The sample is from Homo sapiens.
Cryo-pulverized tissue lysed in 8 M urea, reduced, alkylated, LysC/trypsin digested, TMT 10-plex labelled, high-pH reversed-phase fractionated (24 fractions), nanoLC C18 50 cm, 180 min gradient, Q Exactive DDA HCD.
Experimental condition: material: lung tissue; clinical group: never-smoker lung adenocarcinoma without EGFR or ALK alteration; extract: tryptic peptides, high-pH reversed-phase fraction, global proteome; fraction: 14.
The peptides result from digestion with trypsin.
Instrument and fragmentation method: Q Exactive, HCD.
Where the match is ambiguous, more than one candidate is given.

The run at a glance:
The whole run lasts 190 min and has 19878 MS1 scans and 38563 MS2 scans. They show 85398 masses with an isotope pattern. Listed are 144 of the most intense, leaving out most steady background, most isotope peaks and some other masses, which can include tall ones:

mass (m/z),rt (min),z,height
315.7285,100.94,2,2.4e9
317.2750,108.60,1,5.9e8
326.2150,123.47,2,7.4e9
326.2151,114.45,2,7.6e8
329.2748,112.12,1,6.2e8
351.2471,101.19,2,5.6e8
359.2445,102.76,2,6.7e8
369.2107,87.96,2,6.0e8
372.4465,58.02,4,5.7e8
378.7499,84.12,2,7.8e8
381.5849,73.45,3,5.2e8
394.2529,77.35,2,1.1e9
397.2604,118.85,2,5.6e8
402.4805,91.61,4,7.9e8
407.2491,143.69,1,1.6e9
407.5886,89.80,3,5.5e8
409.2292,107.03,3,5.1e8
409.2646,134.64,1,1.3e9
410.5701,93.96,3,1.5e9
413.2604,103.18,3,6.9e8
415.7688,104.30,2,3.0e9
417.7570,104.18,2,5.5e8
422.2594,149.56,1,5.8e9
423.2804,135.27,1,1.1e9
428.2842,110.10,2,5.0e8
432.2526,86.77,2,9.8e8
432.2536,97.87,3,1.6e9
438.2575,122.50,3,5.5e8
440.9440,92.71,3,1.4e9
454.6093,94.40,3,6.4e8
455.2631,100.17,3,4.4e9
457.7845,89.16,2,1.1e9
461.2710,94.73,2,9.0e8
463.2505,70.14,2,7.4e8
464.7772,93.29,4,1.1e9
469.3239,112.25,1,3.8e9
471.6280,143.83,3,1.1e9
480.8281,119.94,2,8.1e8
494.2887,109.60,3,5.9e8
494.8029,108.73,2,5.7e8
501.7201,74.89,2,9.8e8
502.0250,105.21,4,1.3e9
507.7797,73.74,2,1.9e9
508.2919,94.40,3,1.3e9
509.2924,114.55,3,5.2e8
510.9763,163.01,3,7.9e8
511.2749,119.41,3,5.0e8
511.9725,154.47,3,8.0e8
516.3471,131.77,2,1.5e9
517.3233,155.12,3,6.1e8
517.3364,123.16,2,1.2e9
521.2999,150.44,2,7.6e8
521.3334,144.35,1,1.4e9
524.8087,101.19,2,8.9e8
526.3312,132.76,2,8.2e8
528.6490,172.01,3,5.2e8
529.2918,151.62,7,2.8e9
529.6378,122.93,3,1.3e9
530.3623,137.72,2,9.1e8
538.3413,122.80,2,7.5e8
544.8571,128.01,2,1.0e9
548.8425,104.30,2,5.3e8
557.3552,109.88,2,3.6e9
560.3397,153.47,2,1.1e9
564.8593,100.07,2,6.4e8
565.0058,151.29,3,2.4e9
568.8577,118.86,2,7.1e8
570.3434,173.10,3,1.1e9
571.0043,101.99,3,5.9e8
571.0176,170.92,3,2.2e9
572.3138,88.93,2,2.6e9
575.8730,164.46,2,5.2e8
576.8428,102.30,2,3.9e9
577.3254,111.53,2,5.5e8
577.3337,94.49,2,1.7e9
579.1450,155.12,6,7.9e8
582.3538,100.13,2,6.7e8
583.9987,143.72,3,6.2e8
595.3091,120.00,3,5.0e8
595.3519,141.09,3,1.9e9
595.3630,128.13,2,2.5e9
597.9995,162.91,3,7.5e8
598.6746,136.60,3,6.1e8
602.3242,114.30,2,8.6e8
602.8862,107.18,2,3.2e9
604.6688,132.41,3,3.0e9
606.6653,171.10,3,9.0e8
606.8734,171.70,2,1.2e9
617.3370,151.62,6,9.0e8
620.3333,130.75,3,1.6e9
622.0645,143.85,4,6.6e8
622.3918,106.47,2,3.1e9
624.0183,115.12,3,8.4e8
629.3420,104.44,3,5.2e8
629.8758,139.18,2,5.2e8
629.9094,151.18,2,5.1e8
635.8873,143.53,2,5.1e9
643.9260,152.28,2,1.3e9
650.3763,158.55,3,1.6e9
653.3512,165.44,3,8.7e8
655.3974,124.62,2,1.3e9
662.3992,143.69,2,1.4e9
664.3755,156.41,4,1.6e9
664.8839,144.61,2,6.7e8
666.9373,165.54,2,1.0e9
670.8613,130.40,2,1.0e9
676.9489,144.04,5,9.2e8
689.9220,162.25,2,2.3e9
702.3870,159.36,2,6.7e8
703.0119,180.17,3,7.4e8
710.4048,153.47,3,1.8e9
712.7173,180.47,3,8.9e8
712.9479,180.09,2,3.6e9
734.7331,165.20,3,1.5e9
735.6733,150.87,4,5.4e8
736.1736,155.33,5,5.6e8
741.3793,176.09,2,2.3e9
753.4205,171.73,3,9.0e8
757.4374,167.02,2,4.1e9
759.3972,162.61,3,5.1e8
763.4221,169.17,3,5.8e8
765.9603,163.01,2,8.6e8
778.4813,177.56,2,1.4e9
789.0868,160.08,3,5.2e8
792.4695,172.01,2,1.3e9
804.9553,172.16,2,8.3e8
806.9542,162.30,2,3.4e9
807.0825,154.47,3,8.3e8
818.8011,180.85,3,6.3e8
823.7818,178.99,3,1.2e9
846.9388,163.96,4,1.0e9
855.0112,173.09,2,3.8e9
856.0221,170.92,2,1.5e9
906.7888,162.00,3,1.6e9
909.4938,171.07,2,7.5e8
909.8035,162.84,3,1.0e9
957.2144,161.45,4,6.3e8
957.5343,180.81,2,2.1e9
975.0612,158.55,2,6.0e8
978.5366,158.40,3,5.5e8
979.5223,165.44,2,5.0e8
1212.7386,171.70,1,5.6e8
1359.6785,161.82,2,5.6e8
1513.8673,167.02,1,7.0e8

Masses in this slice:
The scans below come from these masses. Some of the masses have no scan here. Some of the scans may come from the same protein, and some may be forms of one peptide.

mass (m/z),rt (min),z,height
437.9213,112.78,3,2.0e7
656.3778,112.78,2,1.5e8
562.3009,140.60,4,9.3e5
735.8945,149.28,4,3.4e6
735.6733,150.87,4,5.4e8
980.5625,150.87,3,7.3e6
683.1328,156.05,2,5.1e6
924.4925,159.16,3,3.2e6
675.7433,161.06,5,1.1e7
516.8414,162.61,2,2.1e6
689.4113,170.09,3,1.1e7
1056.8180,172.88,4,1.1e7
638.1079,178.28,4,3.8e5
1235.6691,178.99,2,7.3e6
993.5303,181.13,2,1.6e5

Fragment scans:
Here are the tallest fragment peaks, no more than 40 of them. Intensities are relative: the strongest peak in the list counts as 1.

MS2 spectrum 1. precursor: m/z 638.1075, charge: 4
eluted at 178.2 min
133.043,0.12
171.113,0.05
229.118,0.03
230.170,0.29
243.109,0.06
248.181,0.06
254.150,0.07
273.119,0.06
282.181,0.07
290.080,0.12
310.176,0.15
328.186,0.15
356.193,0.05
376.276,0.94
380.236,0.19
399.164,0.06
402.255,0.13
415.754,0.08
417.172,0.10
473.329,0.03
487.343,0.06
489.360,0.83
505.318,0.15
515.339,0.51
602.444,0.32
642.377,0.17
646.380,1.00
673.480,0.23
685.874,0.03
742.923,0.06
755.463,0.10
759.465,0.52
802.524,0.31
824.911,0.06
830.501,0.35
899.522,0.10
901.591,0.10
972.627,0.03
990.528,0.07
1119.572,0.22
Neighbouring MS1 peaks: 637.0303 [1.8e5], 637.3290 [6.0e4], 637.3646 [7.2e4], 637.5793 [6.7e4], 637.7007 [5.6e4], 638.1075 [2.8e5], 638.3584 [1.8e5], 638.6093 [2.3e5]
Putative peptide: (+229.16)-TALMLAC(+57.02)EIGSSNAVEALIK(+229.16) (high, 99%)
Source protein: Ankycorbin (RAI14, Q9P0K7)
Fragment annotation:
- 133.043: C(cam) immonium
- 171.113: int IG
- 229.118: int VE
- 230.170: whole tag
- 273.119: int SNA
- 290.080: int C(+57.02)E
- 376.276: y1
- 402.255: b2
- 487.343: a3
- 489.360: y2
- 515.339: b3
- 602.444: y3
- 646.380: b4
- 673.480: y4
- 759.465: b5
- 802.524: y5
- 830.501: b6
- 901.591: y6
- 972.627: y7
- 990.528: b7
- 1119.572: b8

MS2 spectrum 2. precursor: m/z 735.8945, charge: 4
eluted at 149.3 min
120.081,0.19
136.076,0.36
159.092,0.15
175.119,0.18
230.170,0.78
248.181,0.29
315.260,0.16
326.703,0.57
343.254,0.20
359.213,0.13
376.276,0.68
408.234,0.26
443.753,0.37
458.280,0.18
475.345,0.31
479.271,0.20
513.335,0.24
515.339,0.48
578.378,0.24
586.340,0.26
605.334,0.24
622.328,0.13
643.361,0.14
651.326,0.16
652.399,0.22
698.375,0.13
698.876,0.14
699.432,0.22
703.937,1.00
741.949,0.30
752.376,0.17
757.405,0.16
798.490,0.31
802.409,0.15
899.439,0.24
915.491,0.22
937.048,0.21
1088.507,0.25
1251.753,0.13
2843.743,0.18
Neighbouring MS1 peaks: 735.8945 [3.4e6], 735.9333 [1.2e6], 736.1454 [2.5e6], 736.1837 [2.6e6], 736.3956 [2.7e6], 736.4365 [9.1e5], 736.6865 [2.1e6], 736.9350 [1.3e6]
Putative peptide: (+229.16)-TALHYAAAQGC(+57.02)LQAVQILC(+57.02)EHK(+229.16) (fairly high, 90%)
Source protein: Ankycorbin (RAI14, Q9P0K7)
Fragment annotation:
- 136.076: Y immonium
- 230.170: whole tag
- 326.703: b4++
- 376.276: y1
- 408.234: b5++
- 443.753: b6++
- 479.271: b7++
- 513.335: y2
- 515.339: b3
- 652.399: b4
- 802.409: y4
- 915.491: y5

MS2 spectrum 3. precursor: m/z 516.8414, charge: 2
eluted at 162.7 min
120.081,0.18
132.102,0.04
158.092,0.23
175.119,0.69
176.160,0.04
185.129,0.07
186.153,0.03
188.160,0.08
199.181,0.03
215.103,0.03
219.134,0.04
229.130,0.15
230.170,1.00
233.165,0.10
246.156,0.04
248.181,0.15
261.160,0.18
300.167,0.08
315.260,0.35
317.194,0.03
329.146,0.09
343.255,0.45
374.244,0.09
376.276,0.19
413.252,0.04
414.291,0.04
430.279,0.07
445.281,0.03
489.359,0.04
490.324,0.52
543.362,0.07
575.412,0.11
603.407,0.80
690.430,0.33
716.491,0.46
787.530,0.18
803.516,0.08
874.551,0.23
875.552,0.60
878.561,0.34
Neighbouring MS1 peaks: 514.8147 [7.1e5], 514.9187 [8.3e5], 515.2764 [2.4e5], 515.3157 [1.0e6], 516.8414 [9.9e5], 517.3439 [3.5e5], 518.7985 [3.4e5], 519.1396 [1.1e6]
Putative peptide: (+229.16)-IFLLAAR (high, 99%)
Source protein: Tubby-related protein 3 (TULP3, O75386)
Fragment annotation:
- 120.081: F immonium
- 158.092: y1-NH3
- 175.119: y1
- 185.129: int LA
- 229.130: y2-NH3
- 230.170: whole tag
- 233.165: int FL-CO
- 246.156: y2
- 261.160: int FL
- 300.167: y3-NH3
- 315.260: a1
- 317.194: y3
- 343.255: b1
- 374.244: int FLL
- 413.252: y4-NH3
- 430.279: y4
- 445.281: int FLLA
- 490.324: b2
- 543.362: y5
- 575.412: a3
- 603.407: b3
- 690.430: y6
- 716.491: b4
- 787.530: b5

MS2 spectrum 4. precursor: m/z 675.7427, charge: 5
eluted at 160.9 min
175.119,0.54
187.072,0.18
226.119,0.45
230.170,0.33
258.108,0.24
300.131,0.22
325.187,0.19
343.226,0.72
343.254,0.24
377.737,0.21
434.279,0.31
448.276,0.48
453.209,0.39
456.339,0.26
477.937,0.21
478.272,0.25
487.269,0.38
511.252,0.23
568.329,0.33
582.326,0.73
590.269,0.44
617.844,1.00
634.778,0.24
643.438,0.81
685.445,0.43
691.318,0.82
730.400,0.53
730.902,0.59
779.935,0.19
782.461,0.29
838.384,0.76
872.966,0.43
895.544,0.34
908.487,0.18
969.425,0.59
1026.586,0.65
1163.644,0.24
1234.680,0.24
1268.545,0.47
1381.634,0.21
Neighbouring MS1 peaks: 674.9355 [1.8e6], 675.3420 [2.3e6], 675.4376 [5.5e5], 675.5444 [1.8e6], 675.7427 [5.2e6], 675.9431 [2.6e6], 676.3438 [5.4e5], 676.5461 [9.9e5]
Putative peptide: (+229.16)-LLEM(+15.99)NLMHAPQVADAILGNQMFTHYDR selected as M+1 (medium, 65%); alternatively (+229.16)-LLEMNLM(+15.99)HAPQVADAILGNQMFTHYDR selected as M+1 (very low, 15%); alternatively other (very low, 20%)
Same sequence; the site is what is uncertain.
Source protein: Clathrin heavy chain 1 (CLTC, Q00610)
Fragment annotation, taking the likeliest candidate:
- 175.119: y1
- 230.170: whole tag
- 258.108: int ADA
- 300.131: int GNQ
- 325.187: int PQV
- 343.254: b1
- 453.209: y3
- 456.339: b2
- 511.252: int PQVAD
- 590.269: y4
- 634.778: y10++
- 691.318: y5
- 782.461: b5-CH4SO
- 838.384: y6
- 895.544: b6-CH4SO
- 969.425: y7
- 1026.586: b7-CH4SO
- 1163.644: b8-CH4SO
- 1234.680: b9-CH4SO
- 1268.545: y10
- 1381.634: y11

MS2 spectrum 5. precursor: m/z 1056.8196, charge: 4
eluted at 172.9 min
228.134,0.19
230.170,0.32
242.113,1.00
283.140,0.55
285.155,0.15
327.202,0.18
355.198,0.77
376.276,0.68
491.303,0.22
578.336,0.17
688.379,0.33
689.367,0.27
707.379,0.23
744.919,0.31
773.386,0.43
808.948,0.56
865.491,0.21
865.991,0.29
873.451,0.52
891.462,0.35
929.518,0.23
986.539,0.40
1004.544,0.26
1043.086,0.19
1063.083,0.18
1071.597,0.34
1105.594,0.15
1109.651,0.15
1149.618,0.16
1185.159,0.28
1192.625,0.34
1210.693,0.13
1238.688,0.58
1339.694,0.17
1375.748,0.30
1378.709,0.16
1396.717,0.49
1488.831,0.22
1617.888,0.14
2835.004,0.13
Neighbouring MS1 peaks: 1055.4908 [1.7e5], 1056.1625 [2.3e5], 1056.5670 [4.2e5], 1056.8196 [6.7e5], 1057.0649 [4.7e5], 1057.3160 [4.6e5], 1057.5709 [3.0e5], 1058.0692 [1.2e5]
Putative peptide: (+42.01)-AQILPIRFQEHLQLQNLGINPANIGFSTLTM(+15.99)ESDK(+229.16) (fairly high, 90%)
Source protein: Clathrin heavy chain 1 (CLTC, Q00610)
Fragment annotation:
- 228.134: int NL
- 230.170: whole tag
- 242.113: b2
- 283.140: int NPA
- 285.155: int NLG
- 327.202: a3
- 355.198: b3
- 376.276: y1
- 491.303: y2
- 578.336: y3
- 688.379: b11++
- 689.367: y4-H2O
- 707.379: y4
- 744.919: b12++
- 808.948: b13++
- 865.491: b14++
- 865.991: b14++ 13C
- 891.462: y6-CH4SO
- 929.518: b15++
- 986.539: b16++
- 1004.544: y7-CH4SO
- 1043.086: b17++
- 1063.083: b18-NH3++
- 1071.597: b18++
- 1105.594: y8-CH4SO
- 1109.651: b9
- 1185.159: b20++
- 1192.625: y9-CH4SO
- 1210.693: a10
- 1238.688: b10
- 1339.694: y10-CH4SO
- 1375.748: b11
- 1396.717: y11-CH4SO
- 1488.831: b12

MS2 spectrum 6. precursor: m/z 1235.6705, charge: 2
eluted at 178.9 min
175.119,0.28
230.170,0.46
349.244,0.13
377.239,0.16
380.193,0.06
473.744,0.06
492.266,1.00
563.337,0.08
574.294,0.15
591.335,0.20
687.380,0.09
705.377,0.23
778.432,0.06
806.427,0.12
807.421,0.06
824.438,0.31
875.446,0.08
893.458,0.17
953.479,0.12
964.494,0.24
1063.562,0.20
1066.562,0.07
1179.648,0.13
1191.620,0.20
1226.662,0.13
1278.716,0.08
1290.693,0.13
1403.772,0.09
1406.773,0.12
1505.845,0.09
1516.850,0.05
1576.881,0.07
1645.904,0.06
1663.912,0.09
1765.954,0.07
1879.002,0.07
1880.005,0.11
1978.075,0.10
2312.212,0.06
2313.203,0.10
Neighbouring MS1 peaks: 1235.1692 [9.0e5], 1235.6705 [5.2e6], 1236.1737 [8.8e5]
Putative peptide: (+229.16)-FDVNTSAVQVLIEHIGNLDR selected as M+1 (high, 99%)
Source protein: Clathrin heavy chain 1 (CLTC, Q00610)
Fragment annotation:
- 175.119: y1
- 230.170: whole tag
- 349.244: a1
- 377.239: b1
- 380.193: int IEH
- 492.266: b2
- 563.337: a3
- 574.294: y5
- 591.335: b3
- 687.380: y6
- 705.377: b4
- 778.432: a5
- 806.427: b5
- 824.438: y7
- 875.446: b6-H2O
- 893.458: b6
- 953.479: y8
- 964.494: b7
- 1063.562: b8
- 1066.562: y9
- 1179.648: y10
- 1191.620: b9
- 1226.662: prec-NH3++
- 1278.716: y11
- 1290.693: b10
- 1403.772: b11
- 1406.773: y12
- 1505.845: y13
- 1516.850: b12
- 1576.881: y14
- 1645.904: b13
- 1663.912: y15
- 1879.002: y17
- 1880.005: y17 13C
- 1978.075: y18

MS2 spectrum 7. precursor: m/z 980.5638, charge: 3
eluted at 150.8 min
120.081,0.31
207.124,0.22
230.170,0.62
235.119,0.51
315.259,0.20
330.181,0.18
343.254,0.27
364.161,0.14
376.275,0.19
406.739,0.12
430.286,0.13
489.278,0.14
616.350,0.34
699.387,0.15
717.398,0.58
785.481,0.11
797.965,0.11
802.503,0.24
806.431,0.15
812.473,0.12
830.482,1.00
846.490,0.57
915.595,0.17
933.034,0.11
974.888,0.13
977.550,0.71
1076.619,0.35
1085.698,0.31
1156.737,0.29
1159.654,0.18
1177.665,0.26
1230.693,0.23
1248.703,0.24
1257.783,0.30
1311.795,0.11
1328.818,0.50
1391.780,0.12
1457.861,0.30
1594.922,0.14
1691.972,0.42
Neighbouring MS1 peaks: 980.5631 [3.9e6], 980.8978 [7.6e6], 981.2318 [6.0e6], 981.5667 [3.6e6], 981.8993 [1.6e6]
Putative peptide: (+229.16)-ISGETIFVTAPHEATAGIIGVNRK(+229.16) (high, 99%)
Source protein: Clathrin heavy chain 1 (CLTC, Q00610)
Fragment annotation:
- 120.081: F immonium
- 207.124: int PH-CO
- 230.170: whole tag
- 235.119: int PH
- 315.259: a1
- 343.254: b1
- 364.161: int PHE
- 376.275: y1
- 430.286: b2
- 616.350: b4
- 699.387: b5-H2O
- 717.398: b5
- 785.481: y5-NH3
- 797.965: y13++
- 802.503: y5
- 806.431: b13++
- 812.473: b6-H2O
- 830.482: b6
- 846.490: y14++
- 915.595: y6
- 974.888: prec-NH3+++
- 977.550: b7
- 1076.619: b8
- 1085.698: y8
- 1156.737: y9
- 1159.654: b9-H2O
- 1177.665: b9
- 1230.693: b10-H2O
- 1248.703: b10
- 1257.783: y10
- 1311.795: y11-NH3
- 1328.818: y11
- 1457.861: y12
- 1594.922: y13
- 1691.972: y14

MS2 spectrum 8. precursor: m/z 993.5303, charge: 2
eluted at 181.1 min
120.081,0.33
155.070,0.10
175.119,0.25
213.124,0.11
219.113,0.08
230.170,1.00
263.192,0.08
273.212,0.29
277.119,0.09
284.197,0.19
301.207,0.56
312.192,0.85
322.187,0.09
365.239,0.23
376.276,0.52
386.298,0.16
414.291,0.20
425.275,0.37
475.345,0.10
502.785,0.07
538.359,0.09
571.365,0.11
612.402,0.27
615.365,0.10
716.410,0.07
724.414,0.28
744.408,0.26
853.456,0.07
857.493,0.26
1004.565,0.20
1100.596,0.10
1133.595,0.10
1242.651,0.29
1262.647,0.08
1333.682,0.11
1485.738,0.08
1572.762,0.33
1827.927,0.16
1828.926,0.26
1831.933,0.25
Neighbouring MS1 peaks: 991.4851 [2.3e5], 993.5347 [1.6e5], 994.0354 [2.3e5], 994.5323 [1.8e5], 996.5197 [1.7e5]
Putative peptide: (+229.16)-AISNELFEEAFAIFR (high, 99%)
Source protein: Clathrin heavy chain 1 (CLTC, Q00610)
Fragment annotation:
- 120.081: F immonium
- 175.119: y1
- 219.113: int AF
- 230.170: whole tag
- 273.212: a1
- 277.119: int FE
- 301.207: b1
- 322.187: y2
- 386.298: a2
- 414.291: b2
- 615.365: b4
- 716.410: a5
- 724.414: y6
- 744.408: b5
- 853.456: y7
- 857.493: b6
- 1004.565: b7
- 1133.595: b8
- 1242.651: y10
- 1262.647: b9
- 1333.682: b10
- 1485.738: y12
- 1572.762: y13

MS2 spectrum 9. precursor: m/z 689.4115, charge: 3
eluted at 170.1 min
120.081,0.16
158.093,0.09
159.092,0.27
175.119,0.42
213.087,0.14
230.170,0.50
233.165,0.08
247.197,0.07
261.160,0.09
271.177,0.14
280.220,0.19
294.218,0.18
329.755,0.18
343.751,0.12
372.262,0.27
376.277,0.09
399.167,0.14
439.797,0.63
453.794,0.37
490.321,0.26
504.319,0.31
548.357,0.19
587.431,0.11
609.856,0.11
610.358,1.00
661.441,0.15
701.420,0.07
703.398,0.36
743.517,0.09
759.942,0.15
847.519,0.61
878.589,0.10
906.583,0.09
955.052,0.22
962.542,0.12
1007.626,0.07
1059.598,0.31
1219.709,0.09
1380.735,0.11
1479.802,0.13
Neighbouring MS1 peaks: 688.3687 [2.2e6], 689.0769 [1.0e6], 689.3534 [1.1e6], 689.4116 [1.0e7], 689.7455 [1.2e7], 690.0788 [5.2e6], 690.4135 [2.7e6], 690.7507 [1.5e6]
Putative peptide: (+229.16)-K(+229.16)VGYTPDWIFLLR (high, 99%)
Source protein: Clathrin heavy chain 1 (CLTC, Q00610) (or a close relative)
Fragment annotation:
- 120.081: F immonium
- 158.093: y1-NH3
- 159.092: W immonium
- 175.119: y1
- 213.087: int PD
- 230.170: whole tag
- 233.165: int IF-CO
- 261.160: int IF
- 271.177: y2-NH3
- 294.218: b1++
- 343.751: b2++
- 372.262: b3++
- 399.167: int PDW
- 453.794: b4++
- 504.319: b5++
- 548.357: y4
- 587.431: b1
- 610.358: b7++
- 661.441: y5
- 703.398: b8++
- 743.517: b3
- 759.942: b9++
- 847.519: y6
- 878.589: a4
- 906.583: b4
- 962.542: y7
- 1007.626: b5
- 1059.598: y8
- 1219.709: b7
- 1380.735: y11
- 1479.802: y12

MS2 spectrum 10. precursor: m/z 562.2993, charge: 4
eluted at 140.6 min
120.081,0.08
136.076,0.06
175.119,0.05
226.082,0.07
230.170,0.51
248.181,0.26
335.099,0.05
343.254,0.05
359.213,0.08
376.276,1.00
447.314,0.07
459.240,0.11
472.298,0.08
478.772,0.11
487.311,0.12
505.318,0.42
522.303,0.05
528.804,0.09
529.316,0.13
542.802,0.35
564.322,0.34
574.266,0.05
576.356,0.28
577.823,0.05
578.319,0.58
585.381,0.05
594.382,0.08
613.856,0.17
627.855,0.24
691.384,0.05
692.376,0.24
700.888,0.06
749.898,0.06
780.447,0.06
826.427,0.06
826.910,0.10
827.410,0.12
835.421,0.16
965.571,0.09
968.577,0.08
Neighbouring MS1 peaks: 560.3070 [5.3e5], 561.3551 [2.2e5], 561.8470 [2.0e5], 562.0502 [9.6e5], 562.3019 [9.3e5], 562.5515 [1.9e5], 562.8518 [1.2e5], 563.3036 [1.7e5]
Putative peptide: (+229.16)-NDDRLLQAVENGDAEK(+229.16) selected as M+1 (fairly high, 85%); alternatively (+229.16)-NDDRLLQAVEN(+0.98)GDAEK(+229.16) (very low, 15%)
The extra dalton could be deamidation or an isotope peak.
Source protein: Ankycorbin (RAI14, Q9P0K7)
Fragment annotation, taking the likeliest candidate:
- 230.170: whole tag
- 376.276: y1
- 459.240: b2
- 478.772: b6++
- 487.311: y2-H2O
- 505.318: y2
- 542.802: b7++
- 574.266: b3
- 576.356: y3
- 578.319: b8++
- 627.855: b9++
- 691.384: y4
- 692.376: b10++
- 749.898: y12-NH3++
- 826.427: b5-NH3
- 826.910: b13-NH3++
- 827.410: b13-NH3++ 13C
- 835.421: b13++

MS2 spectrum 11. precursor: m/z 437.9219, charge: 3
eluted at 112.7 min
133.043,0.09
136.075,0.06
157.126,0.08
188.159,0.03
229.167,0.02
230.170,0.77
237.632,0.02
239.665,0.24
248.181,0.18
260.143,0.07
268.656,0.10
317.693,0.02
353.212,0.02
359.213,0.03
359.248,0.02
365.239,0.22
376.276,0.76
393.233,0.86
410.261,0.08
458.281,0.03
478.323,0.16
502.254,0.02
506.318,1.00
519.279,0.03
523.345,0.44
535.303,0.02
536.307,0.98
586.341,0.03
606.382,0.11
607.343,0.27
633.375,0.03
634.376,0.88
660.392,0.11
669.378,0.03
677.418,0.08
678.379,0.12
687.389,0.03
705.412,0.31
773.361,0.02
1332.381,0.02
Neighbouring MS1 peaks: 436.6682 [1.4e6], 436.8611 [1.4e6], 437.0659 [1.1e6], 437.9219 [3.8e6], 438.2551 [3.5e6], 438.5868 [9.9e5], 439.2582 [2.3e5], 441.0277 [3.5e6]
Putative peptide: (+229.16)-YIQAAC(+57.02)K(+229.16) (high, 99%)
Source protein: Clathrin heavy chain 1 (CLTC, Q00610) (or a close relative)
Fragment annotation:
- 133.043: C(cam) immonium
- 136.075: Y immonium
- 230.170: whole tag
- 260.143: y2-NH3++
- 268.656: y2++
- 359.248: y1-NH3
- 365.239: a1
- 376.276: y1
- 393.233: b1
- 478.323: a2
- 506.318: b2
- 519.279: y2-NH3
- 536.307: y2
- 606.382: a3
- 607.343: y3
- 634.376: b3
- 677.418: a4
- 678.379: y4
- 705.412: b4

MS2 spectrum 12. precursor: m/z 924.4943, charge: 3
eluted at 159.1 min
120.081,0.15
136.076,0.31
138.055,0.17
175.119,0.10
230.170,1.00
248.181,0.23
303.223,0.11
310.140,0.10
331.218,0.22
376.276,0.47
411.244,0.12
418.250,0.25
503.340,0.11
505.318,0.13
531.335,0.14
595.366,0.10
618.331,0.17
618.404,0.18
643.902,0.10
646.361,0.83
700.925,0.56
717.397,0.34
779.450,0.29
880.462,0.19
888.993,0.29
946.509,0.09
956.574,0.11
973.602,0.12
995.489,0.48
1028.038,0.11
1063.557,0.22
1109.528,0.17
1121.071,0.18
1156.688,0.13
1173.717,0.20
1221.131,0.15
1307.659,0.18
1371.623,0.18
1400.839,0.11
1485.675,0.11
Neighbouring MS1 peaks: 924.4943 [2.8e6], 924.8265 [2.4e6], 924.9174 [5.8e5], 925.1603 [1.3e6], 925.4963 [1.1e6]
Putative peptide: (+229.16)-TSIDAYDNFDNISLAQRLEK(+229.16) (high, 99%)
Source protein: Clathrin heavy chain 1 (CLTC, Q00610)
Fragment annotation:
- 120.081: F immonium
- 136.076: Y immonium
- 230.170: whole tag
- 303.223: a1
- 331.218: b1
- 376.276: y1
- 418.250: b2
- 503.340: a3
- 505.318: y2
- 531.335: b3
- 618.404: y3
- 643.902: y9++
- 646.361: b4
- 700.925: y10++
- 717.397: b5
- 880.462: b6
- 888.993: y13++
- 946.509: y14++
- 956.574: y6-NH3
- 973.602: y6
- 995.489: b7
- 1028.038: y15++
- 1063.557: y16++
- 1109.528: b8
- 1121.071: y17++
- 1156.688: y8-NH3
- 1173.717: y8
- 1221.131: y19++
- 1371.623: b10
- 1400.839: y10
- 1485.675: b11

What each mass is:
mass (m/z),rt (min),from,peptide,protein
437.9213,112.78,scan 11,(+229.16)-YIQAAC(+57.02)K(+229.16),CLTC (or a close relative)
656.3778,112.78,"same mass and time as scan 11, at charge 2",(+229.16)-YIQAAC(+57.02)K(+229.16),CLTC (or a close relative)
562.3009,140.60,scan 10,(+229.16)-NDDRLLQAVENGDAEK(+229.16) selected as M+1,RAI14
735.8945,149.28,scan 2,(+229.16)-TALHYAAAQGC(+57.02)LQAVQILC(+57.02)EHK(+229.16),RAI14
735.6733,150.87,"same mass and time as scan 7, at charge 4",(+229.16)-ISGETIFVTAPHEATAGIIGVNRK(+229.16),CLTC
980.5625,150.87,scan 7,(+229.16)-ISGETIFVTAPHEATAGIIGVNRK(+229.16),CLTC
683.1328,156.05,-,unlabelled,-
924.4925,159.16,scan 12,(+229.16)-TSIDAYDNFDNISLAQRLEK(+229.16),CLTC
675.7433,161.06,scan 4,(+229.16)-LLEM(+15.99)NLMHAPQVADAILGNQMFTHYDR selected as M+1 (site uncertain),CLTC
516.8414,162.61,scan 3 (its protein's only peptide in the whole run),(+229.16)-IFLLAAR,TULP3 (rests on one peptide)
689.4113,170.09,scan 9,(+229.16)-K(+229.16)VGYTPDWIFLLR,CLTC (or a close relative)
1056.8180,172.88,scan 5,(+42.01)-AQILPIRFQEHLQLQNLGINPANIGFSTLTM(+15.99)ESDK(+229.16),CLTC
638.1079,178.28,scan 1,(+229.16)-TALMLAC(+57.02)EIGSSNAVEALIK(+229.16),RAI14
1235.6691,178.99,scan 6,(+229.16)-FDVNTSAVQVLIEHIGNLDR selected as M+1,CLTC
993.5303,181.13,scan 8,(+229.16)-AISNELFEEAFAIFR,CLTC

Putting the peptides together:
- Scans 1, 2 and 10: 3 peptides of Ankycorbin (RAI14, Q9P0K7). These scans cover residues 19-34, 121-142 and 187-206 of its 980 residues.
- Scans 4, 5, 6, 7, 8, 9, 11 and 12: 8 peptides of Clathrin heavy chain 1 (CLTC, Q00610). These scans cover residues 2-36, 298-321, 507-519, 584-610, 731-737, 1059-1073, 1075-1094 and 1482-1501 of its 1675 residues. 2 of the peptides could also come from a close relative.